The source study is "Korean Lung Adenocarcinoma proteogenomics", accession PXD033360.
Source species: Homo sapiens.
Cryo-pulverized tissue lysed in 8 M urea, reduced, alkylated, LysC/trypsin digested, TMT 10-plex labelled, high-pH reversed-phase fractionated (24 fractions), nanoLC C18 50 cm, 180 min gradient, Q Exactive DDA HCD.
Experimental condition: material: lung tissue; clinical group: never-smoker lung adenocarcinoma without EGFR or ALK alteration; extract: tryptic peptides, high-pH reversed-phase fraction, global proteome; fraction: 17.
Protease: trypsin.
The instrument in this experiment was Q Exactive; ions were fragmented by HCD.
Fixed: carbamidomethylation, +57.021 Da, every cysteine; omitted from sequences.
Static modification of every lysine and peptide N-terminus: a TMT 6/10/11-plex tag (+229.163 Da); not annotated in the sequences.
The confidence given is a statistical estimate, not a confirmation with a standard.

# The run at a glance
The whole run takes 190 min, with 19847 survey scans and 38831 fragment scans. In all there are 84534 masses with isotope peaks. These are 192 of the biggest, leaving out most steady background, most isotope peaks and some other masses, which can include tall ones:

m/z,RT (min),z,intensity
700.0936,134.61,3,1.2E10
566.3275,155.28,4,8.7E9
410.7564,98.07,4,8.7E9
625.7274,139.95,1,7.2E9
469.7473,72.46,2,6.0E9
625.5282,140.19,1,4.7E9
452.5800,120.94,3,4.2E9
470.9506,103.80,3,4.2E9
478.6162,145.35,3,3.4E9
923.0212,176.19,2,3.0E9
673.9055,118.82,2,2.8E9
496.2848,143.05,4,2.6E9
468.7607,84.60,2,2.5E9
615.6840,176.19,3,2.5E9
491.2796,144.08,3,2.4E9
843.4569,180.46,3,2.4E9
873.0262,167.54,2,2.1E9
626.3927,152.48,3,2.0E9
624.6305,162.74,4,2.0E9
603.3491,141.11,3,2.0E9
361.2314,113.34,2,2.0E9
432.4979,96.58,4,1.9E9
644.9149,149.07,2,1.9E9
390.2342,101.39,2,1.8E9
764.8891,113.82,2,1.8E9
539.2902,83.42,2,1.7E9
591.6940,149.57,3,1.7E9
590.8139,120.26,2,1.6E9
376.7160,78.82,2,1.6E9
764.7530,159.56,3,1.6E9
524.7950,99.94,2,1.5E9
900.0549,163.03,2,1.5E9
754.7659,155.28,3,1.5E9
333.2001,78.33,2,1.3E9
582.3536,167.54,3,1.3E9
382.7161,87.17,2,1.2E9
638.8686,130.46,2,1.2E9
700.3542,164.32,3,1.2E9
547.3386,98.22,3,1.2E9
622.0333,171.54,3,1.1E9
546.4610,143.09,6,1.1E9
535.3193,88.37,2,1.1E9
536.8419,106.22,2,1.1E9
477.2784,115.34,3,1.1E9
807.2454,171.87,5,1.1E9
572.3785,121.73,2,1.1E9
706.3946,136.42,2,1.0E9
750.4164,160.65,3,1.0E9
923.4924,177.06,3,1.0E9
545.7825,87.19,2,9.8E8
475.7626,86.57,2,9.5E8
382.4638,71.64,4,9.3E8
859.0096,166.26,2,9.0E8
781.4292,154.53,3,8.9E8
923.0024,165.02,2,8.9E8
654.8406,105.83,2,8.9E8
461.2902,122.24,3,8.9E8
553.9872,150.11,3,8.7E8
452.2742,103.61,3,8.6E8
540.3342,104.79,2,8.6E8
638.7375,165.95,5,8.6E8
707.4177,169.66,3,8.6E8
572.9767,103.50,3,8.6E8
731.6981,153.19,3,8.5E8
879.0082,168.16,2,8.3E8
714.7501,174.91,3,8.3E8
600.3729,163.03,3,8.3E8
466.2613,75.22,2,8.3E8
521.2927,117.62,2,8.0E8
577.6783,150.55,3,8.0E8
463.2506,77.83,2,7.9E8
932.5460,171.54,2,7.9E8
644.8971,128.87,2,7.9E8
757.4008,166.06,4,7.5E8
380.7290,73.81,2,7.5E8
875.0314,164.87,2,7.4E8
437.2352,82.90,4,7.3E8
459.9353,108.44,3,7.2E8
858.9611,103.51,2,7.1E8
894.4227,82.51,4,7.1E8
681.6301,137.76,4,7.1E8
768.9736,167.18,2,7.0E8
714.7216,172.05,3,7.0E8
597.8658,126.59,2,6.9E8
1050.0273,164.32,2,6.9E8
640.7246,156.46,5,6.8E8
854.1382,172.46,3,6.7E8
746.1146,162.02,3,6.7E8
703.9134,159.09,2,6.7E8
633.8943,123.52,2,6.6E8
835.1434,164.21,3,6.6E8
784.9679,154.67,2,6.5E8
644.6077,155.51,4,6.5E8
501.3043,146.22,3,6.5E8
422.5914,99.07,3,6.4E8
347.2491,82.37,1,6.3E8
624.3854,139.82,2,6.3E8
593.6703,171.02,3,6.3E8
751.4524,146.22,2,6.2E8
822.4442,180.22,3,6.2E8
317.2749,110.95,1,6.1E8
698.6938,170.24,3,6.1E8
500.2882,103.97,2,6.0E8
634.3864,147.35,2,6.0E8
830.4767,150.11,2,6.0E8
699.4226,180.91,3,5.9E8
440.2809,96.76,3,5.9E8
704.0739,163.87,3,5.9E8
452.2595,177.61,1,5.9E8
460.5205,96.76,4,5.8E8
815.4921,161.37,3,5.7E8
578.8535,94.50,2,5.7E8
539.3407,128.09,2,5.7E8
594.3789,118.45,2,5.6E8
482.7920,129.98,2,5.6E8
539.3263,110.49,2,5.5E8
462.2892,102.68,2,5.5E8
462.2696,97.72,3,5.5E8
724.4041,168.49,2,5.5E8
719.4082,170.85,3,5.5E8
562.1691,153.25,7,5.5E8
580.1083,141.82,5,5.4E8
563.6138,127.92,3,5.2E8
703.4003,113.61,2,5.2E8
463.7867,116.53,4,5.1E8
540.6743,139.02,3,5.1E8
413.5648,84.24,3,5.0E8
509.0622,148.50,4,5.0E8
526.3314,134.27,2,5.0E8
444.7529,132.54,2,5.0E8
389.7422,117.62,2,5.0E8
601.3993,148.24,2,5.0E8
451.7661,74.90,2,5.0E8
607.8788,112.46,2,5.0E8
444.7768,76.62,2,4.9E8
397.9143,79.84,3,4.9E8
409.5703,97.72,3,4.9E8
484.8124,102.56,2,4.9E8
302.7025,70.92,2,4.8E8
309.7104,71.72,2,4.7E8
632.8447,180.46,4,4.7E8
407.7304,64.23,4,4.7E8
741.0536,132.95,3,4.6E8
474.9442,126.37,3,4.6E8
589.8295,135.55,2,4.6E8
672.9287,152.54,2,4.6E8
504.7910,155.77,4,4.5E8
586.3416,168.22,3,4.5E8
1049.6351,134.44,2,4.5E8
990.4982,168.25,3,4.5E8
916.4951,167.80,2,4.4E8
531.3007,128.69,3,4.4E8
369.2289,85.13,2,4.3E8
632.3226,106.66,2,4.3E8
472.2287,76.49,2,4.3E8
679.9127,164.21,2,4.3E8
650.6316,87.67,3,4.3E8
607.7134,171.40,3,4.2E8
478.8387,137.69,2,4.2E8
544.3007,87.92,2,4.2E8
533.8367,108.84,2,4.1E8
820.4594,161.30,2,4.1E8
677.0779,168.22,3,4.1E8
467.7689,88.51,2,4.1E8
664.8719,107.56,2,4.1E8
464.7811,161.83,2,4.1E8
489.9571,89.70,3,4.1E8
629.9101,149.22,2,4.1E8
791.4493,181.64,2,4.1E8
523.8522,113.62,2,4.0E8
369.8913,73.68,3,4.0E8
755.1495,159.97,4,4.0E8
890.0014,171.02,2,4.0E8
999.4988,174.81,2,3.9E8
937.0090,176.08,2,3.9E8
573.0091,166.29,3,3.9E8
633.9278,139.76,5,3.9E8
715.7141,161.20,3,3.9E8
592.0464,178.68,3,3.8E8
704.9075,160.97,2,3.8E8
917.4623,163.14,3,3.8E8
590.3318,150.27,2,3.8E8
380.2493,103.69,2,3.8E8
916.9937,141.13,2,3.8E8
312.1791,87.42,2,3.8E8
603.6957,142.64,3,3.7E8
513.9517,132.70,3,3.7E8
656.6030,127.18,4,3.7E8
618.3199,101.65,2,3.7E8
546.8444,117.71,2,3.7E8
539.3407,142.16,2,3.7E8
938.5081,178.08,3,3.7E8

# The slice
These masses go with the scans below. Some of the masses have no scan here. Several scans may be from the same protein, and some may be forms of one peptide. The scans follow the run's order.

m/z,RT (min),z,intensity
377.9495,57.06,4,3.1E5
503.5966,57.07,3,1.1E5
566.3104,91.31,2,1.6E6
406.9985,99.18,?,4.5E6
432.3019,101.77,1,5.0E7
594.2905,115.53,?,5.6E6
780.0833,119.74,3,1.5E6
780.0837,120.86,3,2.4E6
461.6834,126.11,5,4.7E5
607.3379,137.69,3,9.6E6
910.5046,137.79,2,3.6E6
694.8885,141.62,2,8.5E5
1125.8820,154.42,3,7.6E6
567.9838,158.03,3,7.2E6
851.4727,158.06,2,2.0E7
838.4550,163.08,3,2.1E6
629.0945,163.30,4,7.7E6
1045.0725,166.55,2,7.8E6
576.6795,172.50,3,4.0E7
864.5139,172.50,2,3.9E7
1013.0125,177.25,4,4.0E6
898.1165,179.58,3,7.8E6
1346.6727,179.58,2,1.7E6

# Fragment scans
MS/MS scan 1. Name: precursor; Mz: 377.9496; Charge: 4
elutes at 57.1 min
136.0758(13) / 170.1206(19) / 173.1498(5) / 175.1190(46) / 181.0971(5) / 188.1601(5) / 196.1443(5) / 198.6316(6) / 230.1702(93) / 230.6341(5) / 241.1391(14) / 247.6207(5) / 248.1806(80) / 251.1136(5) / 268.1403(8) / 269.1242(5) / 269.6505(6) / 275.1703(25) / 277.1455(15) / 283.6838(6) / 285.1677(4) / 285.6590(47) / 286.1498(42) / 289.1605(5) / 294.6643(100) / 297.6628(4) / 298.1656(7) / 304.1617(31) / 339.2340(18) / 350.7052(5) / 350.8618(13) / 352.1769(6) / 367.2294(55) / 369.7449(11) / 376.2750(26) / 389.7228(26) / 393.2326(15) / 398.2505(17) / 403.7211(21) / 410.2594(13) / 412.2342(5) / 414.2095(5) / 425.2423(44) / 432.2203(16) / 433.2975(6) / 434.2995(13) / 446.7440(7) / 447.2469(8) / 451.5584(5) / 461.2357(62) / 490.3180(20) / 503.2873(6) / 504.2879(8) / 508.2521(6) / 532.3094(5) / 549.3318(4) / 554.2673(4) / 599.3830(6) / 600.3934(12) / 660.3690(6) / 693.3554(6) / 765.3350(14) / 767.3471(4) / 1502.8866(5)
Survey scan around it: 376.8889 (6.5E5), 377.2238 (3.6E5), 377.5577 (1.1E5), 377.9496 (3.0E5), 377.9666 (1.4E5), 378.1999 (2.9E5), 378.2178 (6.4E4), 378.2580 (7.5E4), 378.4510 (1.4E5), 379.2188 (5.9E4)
Interpretation: YRQEDQRER
Reliability: 0.99
Also possible: none in contention
Ions assigned:
136.0758(13) (immonium Y) / 170.1206(19) (?) / 173.1498(5) (?) / 175.1190(46) (y1) / 181.0971(5) (?) / 188.1601(5) (?) / 196.1443(5) (?) / 198.6316(6) (?) / 230.1702(93) (whole tag) / 230.6341(5) (y3^2+) / 241.1391(14) (?) / 247.6207(5) (?) / 248.1806(80) (?) / 251.1136(5) (?) / 268.1403(8) (?) / 269.1242(5) (?) / 269.6505(6) (?) / 275.1703(25) (b2^2+) / 277.1455(15) (?) / 283.6838(6) (?) / 285.1677(4) (?) / 285.6590(47) (y4-H2O^2+) / 286.1498(42) (y2-H2O) / 289.1605(5) (?) / 294.6643(100) (y4^2+) / 297.6628(4) (?) / 298.1656(7) (?) / 304.1617(31) (y2) / 339.2340(18) (?) / 350.7052(5) (?) / 350.8618(13) (?) / 352.1769(6) (y5^2+) / 367.2294(55) (?) / 369.7449(11) (?) / 376.2750(26) (?) / 389.7228(26) (?) / 393.2326(15) (b1) / 398.2505(17) (?) / 403.7211(21) (b4^2+) / 410.2594(13) (?) / 412.2342(5) (?) / 414.2095(5) (int RQE) / 425.2423(44) (?) / 432.2203(16) (?) / 433.2975(6) (?) / 434.2995(13) (?) / 446.7440(7) (?) / 447.2469(8) (?) / 451.5584(5) (?) / 461.2357(62) (b5^2+) / 490.3180(20) (?) / 503.2873(6) (?) / 504.2879(8) (?) / 508.2521(6) (?) / 532.3094(5) (b2-NH3) / 549.3318(4) (b2) / 554.2673(4) (?) / 599.3830(6) (?) / 600.3934(12) (?) / 660.3690(6) (b3-NH3) / 693.3554(6) (?) / 765.3350(14) (?) / 767.3471(4) (?) / 1502.8866(5) (?)

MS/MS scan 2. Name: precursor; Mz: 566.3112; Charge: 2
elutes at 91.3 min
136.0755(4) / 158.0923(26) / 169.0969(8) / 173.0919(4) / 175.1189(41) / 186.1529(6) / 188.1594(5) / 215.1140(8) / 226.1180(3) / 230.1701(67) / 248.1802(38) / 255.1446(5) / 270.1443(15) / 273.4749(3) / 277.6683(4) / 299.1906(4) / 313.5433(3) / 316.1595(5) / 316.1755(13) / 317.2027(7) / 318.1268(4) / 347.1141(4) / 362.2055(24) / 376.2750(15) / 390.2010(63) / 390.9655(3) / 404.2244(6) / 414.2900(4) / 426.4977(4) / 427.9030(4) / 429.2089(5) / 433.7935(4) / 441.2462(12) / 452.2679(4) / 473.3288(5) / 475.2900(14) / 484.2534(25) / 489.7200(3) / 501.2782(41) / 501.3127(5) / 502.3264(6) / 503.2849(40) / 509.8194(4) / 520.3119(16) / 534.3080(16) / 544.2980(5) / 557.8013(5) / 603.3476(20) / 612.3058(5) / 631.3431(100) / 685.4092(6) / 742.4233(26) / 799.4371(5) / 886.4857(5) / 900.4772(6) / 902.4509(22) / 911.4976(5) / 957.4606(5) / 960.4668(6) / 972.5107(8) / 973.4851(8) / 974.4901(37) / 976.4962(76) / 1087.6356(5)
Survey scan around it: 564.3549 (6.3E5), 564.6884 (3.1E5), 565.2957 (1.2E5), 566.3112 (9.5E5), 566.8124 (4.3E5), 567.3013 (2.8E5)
Interpretation: CLQPATGR
Reliability: 0.99
Also possible: none in contention
Ions assigned:
136.0755(4) (?) / 158.0923(26) (y1-NH3) / 169.0969(8) (int PA) / 173.0919(4) (int AT) / 175.1189(41) (y1) / 186.1529(6) (?) / 188.1594(5) (?) / 215.1140(8) (y2-NH3) / 226.1180(3) (int QP) / 230.1701(67) (whole tag) / 248.1802(38) (?) / 255.1446(5) (?) / 270.1443(15) (int PAT) / 273.4749(3) (?) / 277.6683(4) (?) / 299.1906(4) (?) / 313.5433(3) (?) / 316.1595(5) (y3-NH3) / 316.1755(13) (?) / 317.2027(7) (?) / 318.1268(4) (?) / 347.1141(4) (?) / 362.2055(24) (a1) / 376.2750(15) (?) / 390.2010(63) (b1) / 390.9655(3) (?) / 404.2244(6) (y4) / 414.2900(4) (?) / 426.4977(4) (?) / 427.9030(4) (?) / 429.2089(5) (?) / 433.7935(4) (?) / 441.2462(12) (?) / 452.2679(4) (?) / 473.3288(5) (?) / 475.2900(14) (a2) / 484.2534(25) (y5-NH3) / 489.7200(3) (?) / 501.2782(41) (y5) / 501.3127(5) (?) / 502.3264(6) (?) / 503.2849(40) (b2) / 509.8194(4) (?) / 520.3119(16) (?) / 534.3080(16) (?) / 544.2980(5) (?) / 557.8013(5) (p-NH3^2+) / 603.3476(20) (a3) / 612.3058(5) (y6-NH3) / 631.3431(100) (b3) / 685.4092(6) (?) / 742.4233(26) (y7) / 799.4371(5) (b5) / 886.4857(5) (?) / 900.4772(6) (b6) / 902.4509(22) (?) / 911.4976(5) (?) / 957.4606(5) (?) / 960.4668(6) (?) / 972.5107(8) (?) / 973.4851(8) (?) / 974.4901(37) (?) / 976.4962(76) (?) / 1087.6356(5) (?)

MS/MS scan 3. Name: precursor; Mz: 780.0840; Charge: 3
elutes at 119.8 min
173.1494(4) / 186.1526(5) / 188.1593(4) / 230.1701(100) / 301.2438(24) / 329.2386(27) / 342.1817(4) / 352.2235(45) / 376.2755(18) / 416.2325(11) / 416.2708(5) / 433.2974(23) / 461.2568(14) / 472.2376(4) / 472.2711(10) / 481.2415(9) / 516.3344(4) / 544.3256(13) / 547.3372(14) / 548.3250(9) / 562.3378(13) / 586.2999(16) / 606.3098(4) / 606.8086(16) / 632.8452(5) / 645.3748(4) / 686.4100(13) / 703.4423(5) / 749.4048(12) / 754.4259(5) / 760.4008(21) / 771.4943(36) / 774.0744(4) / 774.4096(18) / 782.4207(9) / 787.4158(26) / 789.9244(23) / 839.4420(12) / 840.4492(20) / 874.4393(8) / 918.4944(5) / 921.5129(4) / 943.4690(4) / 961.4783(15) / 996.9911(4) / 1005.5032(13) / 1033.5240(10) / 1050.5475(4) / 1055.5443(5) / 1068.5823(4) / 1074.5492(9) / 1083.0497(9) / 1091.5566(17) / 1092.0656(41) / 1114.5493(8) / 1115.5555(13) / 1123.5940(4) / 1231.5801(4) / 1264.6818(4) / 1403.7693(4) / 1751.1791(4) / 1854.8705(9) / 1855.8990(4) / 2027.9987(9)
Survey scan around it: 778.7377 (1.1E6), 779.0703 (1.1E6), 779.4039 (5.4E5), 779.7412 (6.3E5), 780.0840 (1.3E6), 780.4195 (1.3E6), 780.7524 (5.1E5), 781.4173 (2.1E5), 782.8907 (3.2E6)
Interpretation: VSQTDNSITLEW(+31.99)RNGK
Reliability: 0.90
Also possible: none in contention
Ions assigned:
173.1494(4) (?) / 186.1526(5) (?) / 188.1593(4) (?) / 230.1701(100) (whole tag) / 301.2438(24) (a1) / 329.2386(27) (b1) / 342.1817(4) (?) / 352.2235(45) (y4^2+) / 376.2755(18) (y1) / 416.2325(11) (?) / 416.2708(5) (b2) / 433.2974(23) (y2) / 461.2568(14) (y5^2+) / 472.2376(4) (?) / 472.2711(10) (?) / 481.2415(9) (?) / 516.3344(4) (a3) / 544.3256(13) (b3) / 547.3372(14) (y3) / 548.3250(9) (?) / 562.3378(13) (?) / 586.2999(16) (?) / 606.3098(4) (?) / 606.8086(16) (?) / 632.8452(5) (y8^2+) / 645.3748(4) (b4) / 686.4100(13) (y4-NH3) / 703.4423(5) (y4) / 749.4048(12) (?) / 754.4259(5) (?) / 760.4008(21) (b5) / 771.4943(36) (?) / 774.0744(4) (p-H2O^3+) / 774.4096(18) (p-NH3^3+) / 782.4207(9) (?) / 787.4158(26) (?) / 789.9244(23) (y11^2+) / 839.4420(12) (?) / 840.4492(20) (?) / 874.4393(8) (b6) / 918.4944(5) (?) / 921.5129(4) (y5) / 943.4690(4) (b7-H2O) / 961.4783(15) (b7) / 996.9911(4) (y15-NH3^2+) / 1005.5032(13) (y15^2+) / 1033.5240(10) (y6-NH3) / 1050.5475(4) (y6) / 1055.5443(5) (?) / 1068.5823(4) (?) / 1074.5492(9) (b8) / 1083.0497(9) (?) / 1091.5566(17) (?) / 1092.0656(41) (?) / 1114.5493(8) (?) / 1115.5555(13) (?) / 1123.5940(4) (?) / 1231.5801(4) (?) / 1264.6818(4) (y8) / 1403.7693(4) (?) / 1751.1791(4) (?) / 1854.8705(9) (?) / 1855.8990(4) (?) / 2027.9987(9) (?)

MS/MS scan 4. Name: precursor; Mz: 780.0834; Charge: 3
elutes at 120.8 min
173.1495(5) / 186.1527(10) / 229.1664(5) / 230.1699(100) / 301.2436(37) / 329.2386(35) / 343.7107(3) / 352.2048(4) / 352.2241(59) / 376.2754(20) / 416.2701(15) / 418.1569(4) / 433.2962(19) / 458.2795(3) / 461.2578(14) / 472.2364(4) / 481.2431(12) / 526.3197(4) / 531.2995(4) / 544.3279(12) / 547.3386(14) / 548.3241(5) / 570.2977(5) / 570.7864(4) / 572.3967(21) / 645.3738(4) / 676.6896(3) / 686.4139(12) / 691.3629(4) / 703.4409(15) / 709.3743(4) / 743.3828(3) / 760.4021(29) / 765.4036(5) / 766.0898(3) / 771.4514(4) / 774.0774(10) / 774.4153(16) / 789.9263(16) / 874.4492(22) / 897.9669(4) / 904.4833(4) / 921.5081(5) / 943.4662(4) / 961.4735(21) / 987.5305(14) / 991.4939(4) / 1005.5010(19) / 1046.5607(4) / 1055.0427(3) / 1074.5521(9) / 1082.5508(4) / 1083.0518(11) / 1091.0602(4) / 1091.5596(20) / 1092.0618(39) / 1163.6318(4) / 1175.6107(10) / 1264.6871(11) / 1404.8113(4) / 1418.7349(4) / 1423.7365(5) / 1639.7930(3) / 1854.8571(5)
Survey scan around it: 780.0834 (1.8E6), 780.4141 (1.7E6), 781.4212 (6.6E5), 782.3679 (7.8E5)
The same precursor as scan 3. Recurring here: that scan's y3, y4, y4^2+, y5, y5^2+, y8, y11^2+ and y15^2+.
Interpretation: VSQTDNSITLEW(+31.99)RNGK
Reliability: 0.90
Also possible: none in contention
Ions assigned:
173.1495(5) (?) / 186.1527(10) (?) / 229.1664(5) (?) / 230.1699(100) (whole tag) / 301.2436(37) (a1) / 329.2386(35) (b1) / 343.7107(3) (y4-NH3^2+) / 352.2048(4) (?) / 352.2241(59) (y4^2+) / 376.2754(20) (y1) / 416.2701(15) (b2) / 418.1569(4) (int TDNS) / 433.2962(19) (y2) / 458.2795(3) (?) / 461.2578(14) (y5^2+) / 472.2364(4) (?) / 481.2431(12) (?) / 526.3197(4) (b3-H2O) / 531.2995(4) (?) / 544.3279(12) (b3) / 547.3386(14) (y3) / 548.3241(5) (?) / 570.2977(5) (?) / 570.7864(4) (?) / 572.3967(21) (?) / 645.3738(4) (b4) / 676.6896(3) (?) / 686.4139(12) (y4-NH3) / 691.3629(4) (?) / 703.4409(15) (y4) / 709.3743(4) (?) / 743.3828(3) (b5-NH3) / 760.4021(29) (b5) / 765.4036(5) (?) / 766.0898(3) (?) / 771.4514(4) (?) / 774.0774(10) (p-H2O^3+) / 774.4153(16) (p-NH3^3+) / 789.9263(16) (y11^2+) / 874.4492(22) (b6) / 897.9669(4) (y13^2+) / 904.4833(4) (y5-NH3) / 921.5081(5) (y5) / 943.4662(4) (b7-H2O) / 961.4735(21) (b7) / 987.5305(14) (?) / 991.4939(4) (?) / 1005.5010(19) (y15^2+) / 1046.5607(4) (a8) / 1055.0427(3) (?) / 1074.5521(9) (b8) / 1082.5508(4) (?) / 1083.0518(11) (?) / 1091.0602(4) (?) / 1091.5596(20) (?) / 1092.0618(39) (?) / 1163.6318(4) (y7) / 1175.6107(10) (b9) / 1264.6871(11) (y8) / 1404.8113(4) (?) / 1418.7349(4) (?) / 1423.7365(5) (?) / 1639.7930(3) (?) / 1854.8571(5) (?)

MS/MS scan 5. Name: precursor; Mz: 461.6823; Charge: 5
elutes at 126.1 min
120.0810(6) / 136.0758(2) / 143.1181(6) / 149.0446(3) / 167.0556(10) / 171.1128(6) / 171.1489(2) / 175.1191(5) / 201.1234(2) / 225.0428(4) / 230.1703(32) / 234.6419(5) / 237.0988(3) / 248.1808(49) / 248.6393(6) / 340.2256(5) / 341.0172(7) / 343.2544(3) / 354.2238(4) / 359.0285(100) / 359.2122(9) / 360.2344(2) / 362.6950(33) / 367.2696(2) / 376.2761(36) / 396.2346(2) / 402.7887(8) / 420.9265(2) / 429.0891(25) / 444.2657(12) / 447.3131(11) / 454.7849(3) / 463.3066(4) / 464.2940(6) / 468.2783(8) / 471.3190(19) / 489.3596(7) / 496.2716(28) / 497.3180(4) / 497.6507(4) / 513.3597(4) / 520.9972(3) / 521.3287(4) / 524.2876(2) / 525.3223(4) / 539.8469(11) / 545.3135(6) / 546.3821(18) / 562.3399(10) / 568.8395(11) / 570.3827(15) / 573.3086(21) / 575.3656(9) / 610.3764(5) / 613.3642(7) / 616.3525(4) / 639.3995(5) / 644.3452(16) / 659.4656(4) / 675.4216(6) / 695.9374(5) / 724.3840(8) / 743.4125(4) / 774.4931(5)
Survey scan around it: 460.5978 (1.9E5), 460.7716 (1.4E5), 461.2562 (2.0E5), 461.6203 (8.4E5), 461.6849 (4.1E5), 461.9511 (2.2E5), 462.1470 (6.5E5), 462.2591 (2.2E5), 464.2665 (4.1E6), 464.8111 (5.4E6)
Interpretation: VDEAVAVLQAHHAKK with an M+1 precursor
Reliability: 0.99
Also possible: none in contention
Ions assigned:
120.0810(6) (?) / 136.0758(2) (?) / 143.1181(6) (?) / 149.0446(3) (?) / 167.0556(10) (?) / 171.1128(6) (?) / 171.1489(2) (?) / 175.1191(5) (?) / 201.1234(2) (?) / 225.0428(4) (?) / 230.1703(32) (whole tag) / 234.6419(5) (?) / 237.0988(3) (?) / 248.1808(49) (?) / 248.6393(6) (?) / 340.2256(5) (?) / 341.0172(7) (?) / 343.2544(3) (?) / 354.2238(4) (?) / 359.0285(100) (?) / 359.2122(9) (?) / 360.2344(2) (y5^3+) / 362.6950(33) (?) / 367.2696(2) (y2^2+) / 376.2761(36) (y1) / 396.2346(2) (?) / 402.7887(8) (y3^2+) / 420.9265(2) (?) / 429.0891(25) (?) / 444.2657(12) (b2) / 447.3131(11) (?) / 454.7849(3) (?) / 463.3066(4) (?) / 464.2940(6) (y8^3+) / 468.2783(8) (?) / 471.3190(19) (y4^2+) / 489.3596(7) (?) / 496.2716(28) (?) / 497.3180(4) (y9^3+) / 497.6507(4) (y9^3+ 13C) / 513.3597(4) (?) / 520.9972(3) (y10^3+) / 521.3287(4) (y10^3+ 13C) / 524.2876(2) (b13^3+) / 525.3223(4) (?) / 539.8469(11) (y5^2+) / 545.3135(6) (a3) / 546.3821(18) (?) / 562.3399(10) (?) / 568.8395(11) (?) / 570.3827(15) (?) / 573.3086(21) (b3) / 575.3656(9) (y6^2+) / 610.3764(5) (?) / 613.3642(7) (?) / 616.3525(4) (a4) / 639.3995(5) (y7^2+) / 644.3452(16) (b4) / 659.4656(4) (?) / 675.4216(6) (?) / 695.9374(5) (y8^2+) / 724.3840(8) (?) / 743.4125(4) (b5) / 774.4931(5) (?)

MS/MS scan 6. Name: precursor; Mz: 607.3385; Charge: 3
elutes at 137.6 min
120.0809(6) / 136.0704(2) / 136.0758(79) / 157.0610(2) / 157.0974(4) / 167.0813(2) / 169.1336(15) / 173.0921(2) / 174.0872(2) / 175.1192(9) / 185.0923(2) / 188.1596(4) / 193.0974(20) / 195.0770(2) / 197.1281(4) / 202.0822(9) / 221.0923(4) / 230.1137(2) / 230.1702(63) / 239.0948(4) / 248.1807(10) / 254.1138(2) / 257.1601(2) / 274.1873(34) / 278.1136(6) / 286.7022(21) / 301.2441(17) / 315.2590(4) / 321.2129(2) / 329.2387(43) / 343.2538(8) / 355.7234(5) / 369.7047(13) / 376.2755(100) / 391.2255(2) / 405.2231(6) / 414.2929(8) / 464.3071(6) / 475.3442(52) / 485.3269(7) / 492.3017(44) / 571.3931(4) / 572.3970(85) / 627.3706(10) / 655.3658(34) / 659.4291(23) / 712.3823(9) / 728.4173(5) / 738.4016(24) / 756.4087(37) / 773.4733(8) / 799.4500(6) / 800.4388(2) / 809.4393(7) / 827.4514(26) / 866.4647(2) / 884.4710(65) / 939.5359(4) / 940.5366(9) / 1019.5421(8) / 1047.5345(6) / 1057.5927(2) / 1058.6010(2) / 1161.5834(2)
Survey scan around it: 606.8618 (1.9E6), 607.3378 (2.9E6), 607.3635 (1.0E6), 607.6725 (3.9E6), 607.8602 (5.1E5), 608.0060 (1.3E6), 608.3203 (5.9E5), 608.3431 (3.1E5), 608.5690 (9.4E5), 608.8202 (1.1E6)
Interpretation: VYYTAGYNSPVK
Reliability: 0.99
Also possible: none in contention
Ions assigned:
120.0809(6) (?) / 136.0704(2) (?) / 136.0758(79) (immonium Y) / 157.0610(2) (?) / 157.0974(4) (int SP-CO) / 167.0813(2) (int SP-H2O) / 169.1336(15) (int PV-CO) / 173.0921(2) (int TA) / 174.0872(2) (int NS-CO) / 175.1192(9) (?) / 185.0923(2) (int SP) / 188.1596(4) (?) / 193.0974(20) (int GY-CO) / 195.0770(2) (?) / 197.1281(4) (int PV) / 202.0822(9) (int NS) / 221.0923(4) (int GY) / 230.1137(2) (int TAG) / 230.1702(63) (whole tag) / 239.0948(4) (?) / 248.1807(10) (?) / 254.1138(2) (?) / 257.1601(2) (?) / 274.1873(34) (?) / 278.1136(6) (int YN) / 286.7022(21) (y3^2+) / 301.2441(17) (a1) / 315.2590(4) (?) / 321.2129(2) (y4-H2O^2+) / 329.2387(43) (b1) / 343.2538(8) (?) / 355.7234(5) (?) / 369.7047(13) (?) / 376.2755(100) (y1) / 391.2255(2) (?) / 405.2231(6) (?) / 414.2929(8) (?) / 464.3071(6) (a2) / 475.3442(52) (y2) / 485.3269(7) (?) / 492.3017(44) (b2) / 571.3931(4) (?) / 572.3970(85) (y3) / 627.3706(10) (a3) / 655.3658(34) (b3) / 659.4291(23) (y4) / 712.3823(9) (?) / 728.4173(5) (a4) / 738.4016(24) (b4-H2O) / 756.4087(37) (b4) / 773.4733(8) (y5) / 799.4500(6) (a5) / 800.4388(2) (?) / 809.4393(7) (b5-H2O) / 827.4514(26) (b5) / 866.4647(2) (b6-H2O) / 884.4710(65) (b6) / 939.5359(4) (?) / 940.5366(9) (?) / 1019.5421(8) (a7) / 1047.5345(6) (b7) / 1057.5927(2) (?) / 1058.6010(2) (?) / 1161.5834(2) (b8)

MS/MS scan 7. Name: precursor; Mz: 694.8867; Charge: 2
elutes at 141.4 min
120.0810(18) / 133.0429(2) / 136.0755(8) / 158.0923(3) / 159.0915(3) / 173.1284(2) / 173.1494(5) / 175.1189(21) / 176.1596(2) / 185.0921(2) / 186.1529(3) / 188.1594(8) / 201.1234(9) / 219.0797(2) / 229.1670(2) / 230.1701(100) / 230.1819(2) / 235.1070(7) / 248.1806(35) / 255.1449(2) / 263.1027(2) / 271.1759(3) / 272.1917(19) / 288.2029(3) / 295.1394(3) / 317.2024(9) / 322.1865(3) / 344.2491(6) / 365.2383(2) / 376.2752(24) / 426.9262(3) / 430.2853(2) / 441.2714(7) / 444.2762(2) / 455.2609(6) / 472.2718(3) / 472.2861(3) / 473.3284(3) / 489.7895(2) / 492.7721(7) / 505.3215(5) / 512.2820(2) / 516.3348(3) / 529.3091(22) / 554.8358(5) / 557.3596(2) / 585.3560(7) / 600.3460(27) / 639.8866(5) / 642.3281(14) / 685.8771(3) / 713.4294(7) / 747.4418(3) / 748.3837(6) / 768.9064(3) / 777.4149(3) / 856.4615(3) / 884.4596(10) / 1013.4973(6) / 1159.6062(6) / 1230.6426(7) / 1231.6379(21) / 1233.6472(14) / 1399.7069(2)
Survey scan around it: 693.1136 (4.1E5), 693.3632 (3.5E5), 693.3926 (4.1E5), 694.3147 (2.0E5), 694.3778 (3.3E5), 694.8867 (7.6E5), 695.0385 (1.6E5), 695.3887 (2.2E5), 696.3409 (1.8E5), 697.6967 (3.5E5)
Interpretation: not identified

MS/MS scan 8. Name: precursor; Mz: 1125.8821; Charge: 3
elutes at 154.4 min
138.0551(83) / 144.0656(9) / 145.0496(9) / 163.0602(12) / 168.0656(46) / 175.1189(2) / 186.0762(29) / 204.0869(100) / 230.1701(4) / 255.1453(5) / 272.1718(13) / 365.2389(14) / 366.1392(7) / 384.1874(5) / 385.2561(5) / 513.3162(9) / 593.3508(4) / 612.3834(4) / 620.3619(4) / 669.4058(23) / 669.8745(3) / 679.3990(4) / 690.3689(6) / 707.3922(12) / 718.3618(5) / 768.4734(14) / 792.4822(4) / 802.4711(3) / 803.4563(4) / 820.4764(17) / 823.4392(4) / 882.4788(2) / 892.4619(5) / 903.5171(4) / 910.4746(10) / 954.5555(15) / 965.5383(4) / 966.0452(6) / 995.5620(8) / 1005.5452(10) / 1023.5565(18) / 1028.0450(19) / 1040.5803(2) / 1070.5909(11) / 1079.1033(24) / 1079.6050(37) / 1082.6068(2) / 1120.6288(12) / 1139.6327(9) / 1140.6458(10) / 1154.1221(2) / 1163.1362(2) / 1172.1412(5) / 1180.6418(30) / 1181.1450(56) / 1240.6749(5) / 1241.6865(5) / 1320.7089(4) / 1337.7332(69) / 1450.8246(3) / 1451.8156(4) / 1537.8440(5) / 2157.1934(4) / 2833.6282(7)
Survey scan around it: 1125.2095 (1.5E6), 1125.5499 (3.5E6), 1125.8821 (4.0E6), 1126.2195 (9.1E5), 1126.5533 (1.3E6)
Interpretation: LN(+1216.42)YSLPTGQWVGVQLPR with an M+2 precursor
Reliability: 0.90
Also possible: none in contention
Ions assigned:
138.0551(83) (HexNAc fragment) / 144.0656(9) (HexNAc fragment) / 145.0496(9) (?) / 163.0602(12) (?) / 168.0656(46) (HexNAc-2H2O) / 175.1189(2) (y1) / 186.0762(29) (HexNAc-H2O) / 204.0869(100) (HexNAc) / 230.1701(4) (whole tag) / 255.1453(5) (y2-NH3) / 272.1718(13) (y2) / 365.2389(14) (?) / 366.1392(7) (HexHexNAc) / 384.1874(5) (int PTGQ) / 385.2561(5) (y3) / 513.3162(9) (y4) / 593.3508(4) (?) / 612.3834(4) (y5) / 620.3619(4) (b3) / 669.4058(23) (y6) / 669.8745(3) (?) / 679.3990(4) (a4) / 690.3689(6) (b4-NH3) / 707.3922(12) (b4) / 718.3618(5) (?) / 768.4734(14) (y7) / 792.4822(4) (a5) / 802.4711(3) (b5-H2O) / 803.4563(4) (b5-NH3) / 820.4764(17) (b5) / 823.4392(4) (?) / 882.4788(2) (?) / 892.4619(5) (?) / 903.5171(4) (?) / 910.4746(10) (?) / 954.5555(15) (y8) / 965.5383(4) (?) / 966.0452(6) (?) / 995.5620(8) (?) / 1005.5452(10) (?) / 1023.5565(18) (?) / 1028.0450(19) (?) / 1040.5803(2) (?) / 1070.5909(11) (?) / 1079.1033(24) (Y0^2+) / 1079.6050(37) (Y0^2+ 13C) / 1082.6068(2) (y9) / 1120.6288(12) (?) / 1139.6327(9) (y10) / 1140.6458(10) (y10 13C) / 1154.1221(2) (?) / 1163.1362(2) (?) / 1172.1412(5) (?) / 1180.6418(30) (Y1^2+) / 1181.1450(56) (Y1^2+ 13C) / 1240.6749(5) (y11) / 1241.6865(5) (y11 13C) / 1320.7089(4) (y12-NH3) / 1337.7332(69) (y12) / 1450.8246(3) (y13) / 1451.8156(4) (y13 13C) / 1537.8440(5) (y14) / 2157.1934(4) (Y0) / 2833.6282(7) (?)

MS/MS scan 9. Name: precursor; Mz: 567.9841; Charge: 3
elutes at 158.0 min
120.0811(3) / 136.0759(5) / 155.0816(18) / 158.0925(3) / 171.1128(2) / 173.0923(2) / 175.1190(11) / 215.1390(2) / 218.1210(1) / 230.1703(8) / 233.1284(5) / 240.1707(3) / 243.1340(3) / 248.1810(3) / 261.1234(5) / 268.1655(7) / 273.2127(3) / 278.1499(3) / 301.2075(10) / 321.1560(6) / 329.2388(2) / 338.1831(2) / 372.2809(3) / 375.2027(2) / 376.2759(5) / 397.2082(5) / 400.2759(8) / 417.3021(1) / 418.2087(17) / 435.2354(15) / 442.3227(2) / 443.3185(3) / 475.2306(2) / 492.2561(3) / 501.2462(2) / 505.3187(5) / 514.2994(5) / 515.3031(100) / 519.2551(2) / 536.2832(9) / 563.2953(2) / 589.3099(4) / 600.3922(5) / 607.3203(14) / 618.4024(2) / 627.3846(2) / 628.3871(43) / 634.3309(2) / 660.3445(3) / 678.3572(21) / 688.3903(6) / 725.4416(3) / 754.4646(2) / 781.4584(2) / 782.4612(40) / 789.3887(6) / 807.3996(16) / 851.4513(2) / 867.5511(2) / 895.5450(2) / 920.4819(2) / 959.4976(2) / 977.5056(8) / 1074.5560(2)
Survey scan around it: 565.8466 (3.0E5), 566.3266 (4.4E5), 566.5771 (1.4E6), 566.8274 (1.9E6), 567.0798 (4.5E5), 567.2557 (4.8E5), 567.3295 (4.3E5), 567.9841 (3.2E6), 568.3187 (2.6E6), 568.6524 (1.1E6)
Interpretation: AVDIPGLEAATPYR
Reliability: 0.99
Also possible: none in contention
Ions assigned:
120.0811(3) (?) / 136.0759(5) (immonium Y) / 155.0816(18) (int PG) / 158.0925(3) (y1-NH3) / 171.1128(2) (int GL) / 173.0923(2) (int AT) / 175.1190(11) (y1) / 215.1390(2) (int LE-CO) / 218.1210(1) (y3^2+) / 230.1703(8) (whole tag) / 233.1284(5) (int PY-CO) / 240.1707(3) (?) / 243.1340(3) (int LE) / 248.1810(3) (?) / 261.1234(5) (int PY) / 268.1655(7) (int IPG) / 273.2127(3) (a1) / 278.1499(3) (?) / 301.2075(10) (b1) / 321.1560(6) (y2-NH3) / 329.2388(2) (?) / 338.1831(2) (y2) / 372.2809(3) (a2) / 375.2027(2) (?) / 376.2759(5) (?) / 397.2082(5) (int PGLE) / 400.2759(8) (b2) / 417.3021(1) (?) / 418.2087(17) (y3-NH3) / 435.2354(15) (y3) / 442.3227(2) (?) / 443.3185(3) (?) / 475.2306(2) (?) / 492.2561(3) (?) / 501.2462(2) (?) / 505.3187(5) (?) / 514.2994(5) (?) / 515.3031(100) (b3) / 519.2551(2) (y4-NH3) / 536.2832(9) (y4) / 563.2953(2) (?) / 589.3099(4) (y5-H2O) / 600.3922(5) (a4) / 607.3203(14) (y5) / 618.4024(2) (?) / 627.3846(2) (?) / 628.3871(43) (b4) / 634.3309(2) (?) / 660.3445(3) (y6-H2O) / 678.3572(21) (y6) / 688.3903(6) (?) / 725.4416(3) (b5) / 754.4646(2) (a6) / 781.4584(2) (?) / 782.4612(40) (b6) / 789.3887(6) (y7-H2O) / 807.3996(16) (y7) / 851.4513(2) (?) / 867.5511(2) (a7) / 895.5450(2) (b7) / 920.4819(2) (y8) / 959.4976(2) (y9-H2O) / 977.5056(8) (y9) / 1074.5560(2) (y10)

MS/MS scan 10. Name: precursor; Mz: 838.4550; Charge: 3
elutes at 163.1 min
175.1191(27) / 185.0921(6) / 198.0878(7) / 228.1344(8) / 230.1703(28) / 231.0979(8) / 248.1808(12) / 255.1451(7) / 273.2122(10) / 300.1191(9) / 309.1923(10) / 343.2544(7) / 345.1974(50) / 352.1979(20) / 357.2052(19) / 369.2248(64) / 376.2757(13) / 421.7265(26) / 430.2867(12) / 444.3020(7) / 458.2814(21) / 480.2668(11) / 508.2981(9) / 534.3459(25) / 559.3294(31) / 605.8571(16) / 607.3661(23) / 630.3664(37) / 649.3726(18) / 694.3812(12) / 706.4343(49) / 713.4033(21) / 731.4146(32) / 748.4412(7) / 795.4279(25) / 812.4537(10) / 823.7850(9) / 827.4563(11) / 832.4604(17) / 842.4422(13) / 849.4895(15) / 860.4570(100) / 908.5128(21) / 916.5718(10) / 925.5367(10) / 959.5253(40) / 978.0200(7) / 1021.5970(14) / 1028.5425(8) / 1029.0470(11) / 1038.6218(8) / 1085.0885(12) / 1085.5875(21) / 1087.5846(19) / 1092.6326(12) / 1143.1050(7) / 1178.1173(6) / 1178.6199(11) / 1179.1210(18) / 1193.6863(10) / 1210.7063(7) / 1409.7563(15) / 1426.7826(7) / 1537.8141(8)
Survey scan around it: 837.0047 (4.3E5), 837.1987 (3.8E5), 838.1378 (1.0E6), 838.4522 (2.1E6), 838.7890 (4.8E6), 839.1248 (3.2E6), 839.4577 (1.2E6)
Interpretation: DLTATEVQSETALLTWRPPR
Reliability: 0.99
Also possible: none in contention
Ions assigned:
175.1191(27) (y1) / 185.0921(6) (?) / 198.0878(7) (?) / 228.1344(8) (int VQ) / 230.1703(28) (whole tag) / 231.0979(8) (int TE) / 248.1808(12) (?) / 255.1451(7) (y2-NH3) / 273.2122(10) (?) / 300.1191(9) (?) / 309.1923(10) (?) / 343.2544(7) (?) / 345.1974(50) (b1) / 352.1979(20) (y3-NH3) / 357.2052(19) (?) / 369.2248(64) (y3) / 376.2757(13) (?) / 421.7265(26) (?) / 430.2867(12) (a2) / 444.3020(7) (?) / 458.2814(21) (b2) / 480.2668(11) (?) / 508.2981(9) (y4-NH3) / 534.3459(25) (?) / 559.3294(31) (b3) / 605.8571(16) (y10^2+) / 607.3661(23) (?) / 630.3664(37) (b4) / 649.3726(18) (?) / 694.3812(12) (y5-NH3) / 706.4343(49) (?) / 713.4033(21) (b5-H2O) / 731.4146(32) (b5) / 748.4412(7) (?) / 795.4279(25) (y6-NH3) / 812.4537(10) (y6) / 823.7850(9) (?) / 827.4563(11) (y14^2+) / 832.4604(17) (p-H2O^3+) / 842.4422(13) (b6-H2O) / 849.4895(15) (?) / 860.4570(100) (b6) / 908.5128(21) (y7-NH3) / 916.5718(10) (?) / 925.5367(10) (y7) / 959.5253(40) (b7) / 978.0200(7) (y17^2+) / 1021.5970(14) (y8-NH3) / 1028.5425(8) (y18^2+) / 1029.0470(11) (y18^2+ 13C) / 1038.6218(8) (y8) / 1085.0885(12) (y19^2+) / 1085.5875(21) (y19^2+ 13C) / 1087.5846(19) (b8) / 1092.6326(12) (y9-NH3) / 1143.1050(7) (?) / 1178.1173(6) (?) / 1178.6199(11) (?) / 1179.1210(18) (?) / 1193.6863(10) (y10-NH3) / 1210.7063(7) (y10) / 1409.7563(15) (y12-NH3) / 1426.7826(7) (y12) / 1537.8141(8) (y13-NH3)

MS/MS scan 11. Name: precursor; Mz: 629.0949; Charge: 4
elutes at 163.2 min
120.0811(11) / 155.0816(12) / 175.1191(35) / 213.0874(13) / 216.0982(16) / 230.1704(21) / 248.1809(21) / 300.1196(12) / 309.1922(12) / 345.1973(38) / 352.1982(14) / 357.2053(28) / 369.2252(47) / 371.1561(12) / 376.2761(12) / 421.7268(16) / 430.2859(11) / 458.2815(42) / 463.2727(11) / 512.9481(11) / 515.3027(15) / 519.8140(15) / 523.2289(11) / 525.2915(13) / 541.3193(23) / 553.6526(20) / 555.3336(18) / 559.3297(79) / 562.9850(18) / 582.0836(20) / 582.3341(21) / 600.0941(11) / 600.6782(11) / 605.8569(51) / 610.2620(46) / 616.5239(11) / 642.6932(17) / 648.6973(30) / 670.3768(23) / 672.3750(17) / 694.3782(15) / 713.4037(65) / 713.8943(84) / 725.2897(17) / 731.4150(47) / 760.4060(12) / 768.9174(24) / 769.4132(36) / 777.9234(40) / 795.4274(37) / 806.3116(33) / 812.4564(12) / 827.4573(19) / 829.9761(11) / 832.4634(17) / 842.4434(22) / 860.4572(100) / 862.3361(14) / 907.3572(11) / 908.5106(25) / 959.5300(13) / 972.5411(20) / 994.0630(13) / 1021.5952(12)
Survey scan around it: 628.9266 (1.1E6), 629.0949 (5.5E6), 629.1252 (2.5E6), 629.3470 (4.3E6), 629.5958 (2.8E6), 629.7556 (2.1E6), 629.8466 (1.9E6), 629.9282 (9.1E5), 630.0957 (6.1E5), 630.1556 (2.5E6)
The same neutral mass as scan 10, at another charge and at about the same time. Shared peaks include that scan's b5, b6, b7, y1, y3, y6, y10^2+ and y14^2+.
Interpretation: DLTATEVQSETALLTWRPPR
Reliability: 0.99
Also possible: none in contention
Ions assigned:
120.0811(11) (?) / 155.0816(12) (?) / 175.1191(35) (y1) / 213.0874(13) (?) / 216.0982(16) (int QS) / 230.1704(21) (whole tag) / 248.1809(21) (?) / 300.1196(12) (?) / 309.1922(12) (?) / 345.1973(38) (b1) / 352.1982(14) (y3-NH3) / 357.2053(28) (?) / 369.2252(47) (y3) / 371.1561(12) (?) / 376.2761(12) (?) / 421.7268(16) (?) / 430.2859(11) (a2) / 458.2815(42) (b2) / 463.2727(11) (y7^2+) / 512.9481(11) (?) / 515.3027(15) (?) / 519.8140(15) (y8^2+) / 523.2289(11) (?) / 525.2915(13) (?) / 541.3193(23) (b3-H2O) / 553.6526(20) (?) / 555.3336(18) (y9^2+) / 559.3297(79) (b3) / 562.9850(18) (?) / 582.0836(20) (?) / 582.3341(21) (?) / 600.0941(11) (?) / 600.6782(11) (?) / 605.8569(51) (y10^2+) / 610.2620(46) (?) / 616.5239(11) (?) / 642.6932(17) (?) / 648.6973(30) (?) / 670.3768(23) (y11^2+) / 672.3750(17) (?) / 694.3782(15) (y5-NH3) / 713.4037(65) (b5-H2O) / 713.8943(84) (y12^2+) / 725.2897(17) (?) / 731.4150(47) (b5) / 760.4060(12) (?) / 768.9174(24) (y13-H2O^2+) / 769.4132(36) (y13-NH3^2+) / 777.9234(40) (y13^2+) / 795.4274(37) (y6-NH3) / 806.3116(33) (?) / 812.4564(12) (y6) / 827.4573(19) (y14^2+) / 829.9761(11) (?) / 832.4634(17) (a6) / 842.4434(22) (b6-H2O) / 860.4572(100) (b6) / 862.3361(14) (?) / 907.3572(11) (?) / 908.5106(25) (y7-NH3) / 959.5300(13) (b7) / 972.5411(20) (?) / 994.0630(13) (?) / 1021.5952(12) (y8-NH3)

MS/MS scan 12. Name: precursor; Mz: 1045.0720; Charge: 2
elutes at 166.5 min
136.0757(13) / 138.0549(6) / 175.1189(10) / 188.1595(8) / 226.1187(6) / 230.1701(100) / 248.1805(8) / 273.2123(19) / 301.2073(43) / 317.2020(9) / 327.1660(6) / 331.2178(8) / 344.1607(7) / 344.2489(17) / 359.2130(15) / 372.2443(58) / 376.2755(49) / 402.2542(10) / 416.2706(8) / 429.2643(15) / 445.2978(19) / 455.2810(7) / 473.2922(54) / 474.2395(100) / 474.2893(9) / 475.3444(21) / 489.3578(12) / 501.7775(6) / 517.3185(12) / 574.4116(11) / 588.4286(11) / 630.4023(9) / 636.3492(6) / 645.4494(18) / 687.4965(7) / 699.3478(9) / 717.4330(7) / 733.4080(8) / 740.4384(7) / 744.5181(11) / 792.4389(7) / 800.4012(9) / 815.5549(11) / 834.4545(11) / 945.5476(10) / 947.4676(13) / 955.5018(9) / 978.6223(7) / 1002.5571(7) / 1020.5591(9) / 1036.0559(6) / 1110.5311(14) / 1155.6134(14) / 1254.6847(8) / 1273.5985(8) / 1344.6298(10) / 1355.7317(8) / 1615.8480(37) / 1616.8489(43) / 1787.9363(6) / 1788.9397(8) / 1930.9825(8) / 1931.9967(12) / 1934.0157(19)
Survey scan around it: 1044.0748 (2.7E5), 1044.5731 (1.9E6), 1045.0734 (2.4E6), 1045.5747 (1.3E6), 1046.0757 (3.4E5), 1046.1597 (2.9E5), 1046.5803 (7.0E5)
Interpretation: AATPYTVSIYGVIQGYR with an M+1 precursor
Reliability: 0.99
Also possible: none in contention
Ions assigned:
136.0757(13) (immonium Y) / 138.0549(6) (?) / 175.1189(10) (y1) / 188.1595(8) (?) / 226.1187(6) (?) / 230.1701(100) (whole tag) / 248.1805(8) (?) / 273.2123(19) (a1) / 301.2073(43) (b1) / 317.2020(9) (?) / 327.1660(6) (?) / 331.2178(8) (?) / 344.1607(7) (?) / 344.2489(17) (a2) / 359.2130(15) (?) / 372.2443(58) (b2) / 376.2755(49) (?) / 402.2542(10) (?) / 416.2706(8) (?) / 429.2643(15) (?) / 445.2978(19) (a3) / 455.2810(7) (b3-H2O) / 473.2922(54) (b3) / 474.2395(100) (?) / 474.2893(9) (?) / 475.3444(21) (?) / 489.3578(12) (?) / 501.7775(6) (?) / 517.3185(12) (?) / 574.4116(11) (?) / 588.4286(11) (?) / 630.4023(9) (?) / 636.3492(6) (y5) / 645.4494(18) (?) / 687.4965(7) (?) / 699.3478(9) (?) / 717.4330(7) (?) / 733.4080(8) (b5) / 740.4384(7) (?) / 744.5181(11) (?) / 792.4389(7) (y7) / 800.4012(9) (?) / 815.5549(11) (?) / 834.4545(11) (b6) / 945.5476(10) (?) / 947.4676(13) (?) / 955.5018(9) (y8) / 978.6223(7) (?) / 1002.5571(7) (?) / 1020.5591(9) (b8) / 1036.0559(6) (p-NH3^2+) / 1110.5311(14) (?) / 1155.6134(14) (y10) / 1254.6847(8) (y11) / 1273.5985(8) (?) / 1344.6298(10) (?) / 1355.7317(8) (y12) / 1615.8480(37) (y14) / 1616.8489(43) (y14 13C) / 1787.9363(6) (y16) / 1788.9397(8) (y16 13C) / 1930.9825(8) (?) / 1931.9967(12) (?) / 1934.0157(19) (?)

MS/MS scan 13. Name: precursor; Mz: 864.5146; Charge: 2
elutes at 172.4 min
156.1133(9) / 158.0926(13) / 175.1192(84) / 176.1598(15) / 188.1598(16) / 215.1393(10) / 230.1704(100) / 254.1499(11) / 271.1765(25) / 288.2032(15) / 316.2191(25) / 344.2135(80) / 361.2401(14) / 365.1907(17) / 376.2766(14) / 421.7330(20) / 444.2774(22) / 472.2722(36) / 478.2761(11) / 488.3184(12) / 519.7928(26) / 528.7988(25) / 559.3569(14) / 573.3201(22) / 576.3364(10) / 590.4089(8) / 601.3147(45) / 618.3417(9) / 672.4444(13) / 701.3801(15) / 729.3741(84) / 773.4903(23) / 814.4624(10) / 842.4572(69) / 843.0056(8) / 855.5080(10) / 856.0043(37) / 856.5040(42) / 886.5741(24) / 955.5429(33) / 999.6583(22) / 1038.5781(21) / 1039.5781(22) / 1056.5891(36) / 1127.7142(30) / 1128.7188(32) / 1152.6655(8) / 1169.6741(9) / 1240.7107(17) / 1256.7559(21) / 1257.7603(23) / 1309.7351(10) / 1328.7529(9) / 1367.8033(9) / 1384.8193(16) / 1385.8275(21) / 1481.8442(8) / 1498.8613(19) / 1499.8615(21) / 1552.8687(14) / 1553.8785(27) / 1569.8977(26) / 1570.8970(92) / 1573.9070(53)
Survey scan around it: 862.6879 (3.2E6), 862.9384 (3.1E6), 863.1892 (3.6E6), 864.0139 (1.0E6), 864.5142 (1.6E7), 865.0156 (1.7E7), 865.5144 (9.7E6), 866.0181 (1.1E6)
Interpretation: NQEQLLTLASILR
Reliability: 0.99
Also possible: none in contention
Ions assigned:
156.1133(9) (?) / 158.0926(13) (y1-NH3) / 175.1192(84) (y1) / 176.1598(15) (?) / 188.1598(16) (?) / 215.1393(10) (int LT) / 230.1704(100) (whole tag) / 254.1499(11) (?) / 271.1765(25) (y2-NH3) / 288.2032(15) (y2) / 316.2191(25) (a1) / 344.2135(80) (b1) / 361.2401(14) (?) / 365.1907(17) (?) / 376.2766(14) (?) / 421.7330(20) (?) / 444.2774(22) (a2) / 472.2722(36) (b2) / 478.2761(11) (?) / 488.3184(12) (y4) / 519.7928(26) (?) / 528.7988(25) (?) / 559.3569(14) (y5) / 573.3201(22) (a3) / 576.3364(10) (?) / 590.4089(8) (?) / 601.3147(45) (b3) / 618.3417(9) (?) / 672.4444(13) (y6) / 701.3801(15) (a4) / 729.3741(84) (b4) / 773.4903(23) (y7) / 814.4624(10) (a5) / 842.4572(69) (b5) / 843.0056(8) (?) / 855.5080(10) (p-H2O^2+) / 856.0043(37) (p-NH3^2+) / 856.5040(42) (p-NH3^2+ 13C) / 886.5741(24) (y8) / 955.5429(33) (b6) / 999.6583(22) (y9) / 1038.5781(21) (b7-H2O) / 1039.5781(22) (b7-H2O 13C) / 1056.5891(36) (b7) / 1127.7142(30) (y10) / 1128.7188(32) (y10 13C) / 1152.6655(8) (?) / 1169.6741(9) (b8) / 1240.7107(17) (b9) / 1256.7559(21) (y11) / 1257.7603(23) (y11 13C) / 1309.7351(10) (b10-H2O) / 1328.7529(9) (?) / 1367.8033(9) (?) / 1384.8193(16) (y12) / 1385.8275(21) (y12 13C) / 1481.8442(8) (?) / 1498.8613(19) (?) / 1499.8615(21) (?) / 1552.8687(14) (?) / 1553.8785(27) (?) / 1569.8977(26) (?) / 1570.8970(92) (?) / 1573.9070(53) (?)

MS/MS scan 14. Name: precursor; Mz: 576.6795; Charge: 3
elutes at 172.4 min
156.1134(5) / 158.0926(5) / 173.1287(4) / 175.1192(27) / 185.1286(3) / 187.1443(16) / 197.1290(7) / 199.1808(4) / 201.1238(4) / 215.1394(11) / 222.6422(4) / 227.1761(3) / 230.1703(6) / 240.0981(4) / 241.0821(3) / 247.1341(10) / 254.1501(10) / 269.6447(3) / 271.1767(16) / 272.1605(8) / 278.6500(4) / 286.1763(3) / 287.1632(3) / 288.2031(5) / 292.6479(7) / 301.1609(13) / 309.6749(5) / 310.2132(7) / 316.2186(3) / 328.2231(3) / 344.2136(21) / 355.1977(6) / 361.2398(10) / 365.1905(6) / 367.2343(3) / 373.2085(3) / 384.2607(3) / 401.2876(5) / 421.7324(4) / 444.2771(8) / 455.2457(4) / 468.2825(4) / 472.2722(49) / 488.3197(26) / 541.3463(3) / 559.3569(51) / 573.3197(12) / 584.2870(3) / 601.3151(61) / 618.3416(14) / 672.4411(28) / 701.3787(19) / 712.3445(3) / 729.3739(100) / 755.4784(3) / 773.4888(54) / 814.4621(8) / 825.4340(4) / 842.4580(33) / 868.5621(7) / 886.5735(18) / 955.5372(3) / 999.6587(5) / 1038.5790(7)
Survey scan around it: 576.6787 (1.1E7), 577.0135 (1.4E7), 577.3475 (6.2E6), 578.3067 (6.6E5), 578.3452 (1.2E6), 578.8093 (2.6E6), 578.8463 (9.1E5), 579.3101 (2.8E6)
Same neutral mass as scan 13, in a different charge state and at about the same time. Shared peaks include that scan's y1, y2, y4, y5, y6, y7, y8 and y9.
Interpretation: NQEQLLTLASILR
Reliability: 0.99
Also possible: none in contention
Ions assigned:
156.1134(5) (?) / 158.0926(5) (y1-NH3) / 173.1287(4) (int SI-CO) / 175.1192(27) (y1) / 185.1286(3) (int LA) / 187.1443(16) (int LT-CO) / 197.1290(7) (int LT-H2O) / 199.1808(4) (int LL-CO) / 201.1238(4) (int SI) / 215.1394(11) (int LT) / 222.6422(4) (?) / 227.1761(3) (int LL) / 230.1703(6) (whole tag) / 240.0981(4) (?) / 241.0821(3) (?) / 247.1341(10) (?) / 254.1501(10) (int LAS-H2O) / 269.6447(3) (?) / 271.1767(16) (y2-NH3) / 272.1605(8) (int LAS) / 278.6500(4) (?) / 286.1763(3) (int TLA) / 287.1632(3) (?) / 288.2031(5) (y2) / 292.6479(7) (?) / 301.1609(13) (?) / 309.6749(5) (?) / 310.2132(7) (int LLT-H2O) / 316.2186(3) (a1) / 328.2231(3) (int LLT) / 344.2136(21) (b1) / 355.1977(6) (?) / 361.2398(10) (?) / 365.1905(6) (?) / 367.2343(3) (?) / 373.2085(3) (int TLAS) / 384.2607(3) (y3-NH3) / 401.2876(5) (y3) / 421.7324(4) (?) / 444.2771(8) (a2) / 455.2457(4) (b2-NH3) / 468.2825(4) (?) / 472.2722(49) (b2) / 488.3197(26) (y4) / 541.3463(3) (y5-H2O) / 559.3569(51) (y5) / 573.3197(12) (a3) / 584.2870(3) (b3-NH3) / 601.3151(61) (b3) / 618.3416(14) (?) / 672.4411(28) (y6) / 701.3787(19) (a4) / 712.3445(3) (b4-NH3) / 729.3739(100) (b4) / 755.4784(3) (y7-H2O) / 773.4888(54) (y7) / 814.4621(8) (a5) / 825.4340(4) (b5-NH3) / 842.4580(33) (b5) / 868.5621(7) (y8-H2O) / 886.5735(18) (y8) / 955.5372(3) (b6) / 999.6587(5) (y9) / 1038.5790(7) (b7-H2O)

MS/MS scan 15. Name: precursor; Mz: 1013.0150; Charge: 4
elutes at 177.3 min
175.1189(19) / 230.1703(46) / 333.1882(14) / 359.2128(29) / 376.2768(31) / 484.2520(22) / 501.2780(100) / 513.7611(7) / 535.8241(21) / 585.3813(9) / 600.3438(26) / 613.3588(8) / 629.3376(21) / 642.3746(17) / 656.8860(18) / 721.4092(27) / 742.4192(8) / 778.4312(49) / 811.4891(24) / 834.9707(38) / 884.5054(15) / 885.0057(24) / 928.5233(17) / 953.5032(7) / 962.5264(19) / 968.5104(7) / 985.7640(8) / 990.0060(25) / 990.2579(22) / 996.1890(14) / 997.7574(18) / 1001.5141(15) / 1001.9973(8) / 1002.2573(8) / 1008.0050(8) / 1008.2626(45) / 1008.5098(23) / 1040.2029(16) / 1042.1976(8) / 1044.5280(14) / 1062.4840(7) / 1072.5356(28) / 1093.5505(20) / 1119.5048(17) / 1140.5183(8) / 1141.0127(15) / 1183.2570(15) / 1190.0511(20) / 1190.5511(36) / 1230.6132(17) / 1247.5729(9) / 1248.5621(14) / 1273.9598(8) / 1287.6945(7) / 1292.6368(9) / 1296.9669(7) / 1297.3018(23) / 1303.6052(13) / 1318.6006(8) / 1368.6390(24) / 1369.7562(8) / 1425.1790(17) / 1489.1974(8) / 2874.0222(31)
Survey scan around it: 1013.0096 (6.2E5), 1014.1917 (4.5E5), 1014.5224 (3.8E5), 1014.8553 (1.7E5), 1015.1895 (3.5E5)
Interpretation: ELLSRLEELENLVSSLREQCTAGAGCCLQPATGR with an M+2 precursor
Reliability: 0.99
Also possible: none in contention
Ions assigned:
175.1189(19) (y1) / 230.1703(46) (whole tag) / 333.1882(14) (y3) / 359.2128(29) (b1) / 376.2768(31) (?) / 484.2520(22) (y5-NH3) / 501.2780(100) (y5) / 513.7611(7) (?) / 535.8241(21) (b7^2+) / 585.3813(9) (b3) / 600.3438(26) (b8^2+) / 613.3588(8) (?) / 629.3376(21) (y6) / 642.3746(17) (?) / 656.8860(18) (b9^2+) / 721.4092(27) (b10^2+) / 742.4192(8) (y7) / 778.4312(49) (b11^2+) / 811.4891(24) (b5-NH3) / 834.9707(38) (b12^2+) / 884.5054(15) (b13^2+) / 885.0057(24) (b13^2+ 13C) / 928.5233(17) (?) / 953.5032(7) (?) / 962.5264(19) (b15-H2O^2+) / 968.5104(7) (?) / 985.7640(8) (?) / 990.0060(25) (?) / 990.2579(22) (?) / 996.1890(14) (?) / 997.7574(18) (?) / 1001.5141(15) (?) / 1001.9973(8) (?) / 1002.2573(8) (?) / 1008.0050(8) (p-H2O^4+) / 1008.2626(45) (p-NH3^4+) / 1008.5098(23) (p-NH3^4+ 13C) / 1040.2029(16) (?) / 1042.1976(8) (?) / 1044.5280(14) (?) / 1062.4840(7) (y9) / 1072.5356(28) (?) / 1093.5505(20) (?) / 1119.5048(17) (y10) / 1140.5183(8) (y21^2+) / 1141.0127(15) (y21^2+ 13C) / 1183.2570(15) (?) / 1190.0511(20) (y22^2+) / 1190.5511(36) (y11) / 1230.6132(17) (?) / 1247.5729(9) (y12) / 1248.5621(14) (?) / 1273.9598(8) (?) / 1287.6945(7) (?) / 1292.6368(9) (?) / 1296.9669(7) (?) / 1297.3018(23) (?) / 1303.6052(13) (y24^2+) / 1318.6006(8) (y13) / 1368.6390(24) (?) / 1369.7562(8) (?) / 1425.1790(17) (?) / 1489.1974(8) (y27^2+) / 2874.0222(31) (?)

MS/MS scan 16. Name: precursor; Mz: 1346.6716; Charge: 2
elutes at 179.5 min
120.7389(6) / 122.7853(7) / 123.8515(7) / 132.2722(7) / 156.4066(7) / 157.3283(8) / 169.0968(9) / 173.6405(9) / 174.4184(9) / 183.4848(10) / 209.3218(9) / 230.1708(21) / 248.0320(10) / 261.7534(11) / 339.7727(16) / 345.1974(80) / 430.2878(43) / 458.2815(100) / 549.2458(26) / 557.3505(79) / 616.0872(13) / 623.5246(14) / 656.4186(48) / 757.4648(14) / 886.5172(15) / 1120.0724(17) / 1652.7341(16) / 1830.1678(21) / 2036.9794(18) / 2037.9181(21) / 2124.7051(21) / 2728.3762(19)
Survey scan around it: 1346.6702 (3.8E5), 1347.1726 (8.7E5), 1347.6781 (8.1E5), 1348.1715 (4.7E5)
Interpretation: DLVVTEVTEETVNLAWDNEMR
Reliability: 0.90
Also possible: none in contention
Ions assigned:
120.7389(6) (?) / 122.7853(7) (?) / 123.8515(7) (?) / 132.2722(7) (?) / 156.4066(7) (?) / 157.3283(8) (?) / 169.0968(9) (?) / 173.6405(9) (?) / 174.4184(9) (?) / 183.4848(10) (?) / 209.3218(9) (?) / 230.1708(21) (whole tag) / 248.0320(10) (?) / 261.7534(11) (?) / 339.7727(16) (?) / 345.1974(80) (b1) / 430.2878(43) (a2) / 458.2815(100) (b2) / 549.2458(26) (y4) / 557.3505(79) (b3) / 616.0872(13) (?) / 623.5246(14) (?) / 656.4186(48) (b4) / 757.4648(14) (b5) / 886.5172(15) (b6) / 1120.0724(17) (?) / 1652.7341(16) (?) / 1830.1678(21) (?) / 2036.9794(18) (?) / 2037.9181(21) (?) / 2124.7051(21) (?) / 2728.3762(19) (?)

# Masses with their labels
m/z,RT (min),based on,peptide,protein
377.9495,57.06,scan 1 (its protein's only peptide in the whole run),YRQEDQRER,KCNJ15 (rests on one peptide)
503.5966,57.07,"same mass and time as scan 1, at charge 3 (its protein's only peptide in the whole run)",YRQEDQRER,KCNJ15 (rests on one peptide)
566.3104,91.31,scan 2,CLQPATGR,TNC (or a close relative)
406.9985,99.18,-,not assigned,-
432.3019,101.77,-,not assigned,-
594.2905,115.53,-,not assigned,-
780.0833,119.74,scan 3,VSQTDNSITLEW(+31.99)RNGK,TNC
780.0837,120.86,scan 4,VSQTDNSITLEW(+31.99)RNGK,TNC
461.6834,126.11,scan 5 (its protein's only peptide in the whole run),VDEAVAVLQAHHAKK with an M+1 precursor,PABPC4 (rests on one peptide)
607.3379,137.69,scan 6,VYYTAGYNSPVK,HEBP2
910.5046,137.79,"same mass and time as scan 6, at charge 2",VYYTAGYNSPVK,HEBP2
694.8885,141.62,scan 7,not assigned,-
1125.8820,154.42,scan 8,LN(+1216.42)YSLPTGQWVGVQLPR with an M+2 precursor,TNC
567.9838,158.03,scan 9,AVDIPGLEAATPYR,TNC
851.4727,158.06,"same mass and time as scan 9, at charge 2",AVDIPGLEAATPYR,TNC
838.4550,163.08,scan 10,DLTATEVQSETALLTWRPPR,TNC
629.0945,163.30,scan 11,DLTATEVQSETALLTWRPPR,TNC
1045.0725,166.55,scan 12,AATPYTVSIYGVIQGYR with an M+1 precursor,TNC
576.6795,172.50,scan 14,NQEQLLTLASILR,HEBP2
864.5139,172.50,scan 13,NQEQLLTLASILR,HEBP2
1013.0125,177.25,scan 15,ELLSRLEELENLVSSLREQCTAGAGCCLQPATGR with an M+2 precursor,TNC
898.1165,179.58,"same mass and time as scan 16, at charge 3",DLVVTEVTEETVNLAWDNEMR,TNC
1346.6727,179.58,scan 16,DLVVTEVTEETVNLAWDNEMR,TNC

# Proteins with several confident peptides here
- Scans 2, 3, 4, 8, 9, 10, 11, 12, 15 and 16: 8 peptides of Tenascin (TNC, P24821). These scans cover residues 121-154, 628-648, 902-917, 1017-1033, 1136-1152, 1401-1414 and 1892-1911 of its 2201 residues. 1 of the peptides could also come from a close relative.
- Scans 6, 13 and 14: 2 peptides of Heme-binding protein 2 (HEBP2, Q9Y5Z4). These scans cover residues 151-163 and 173-184 of its 205 residues.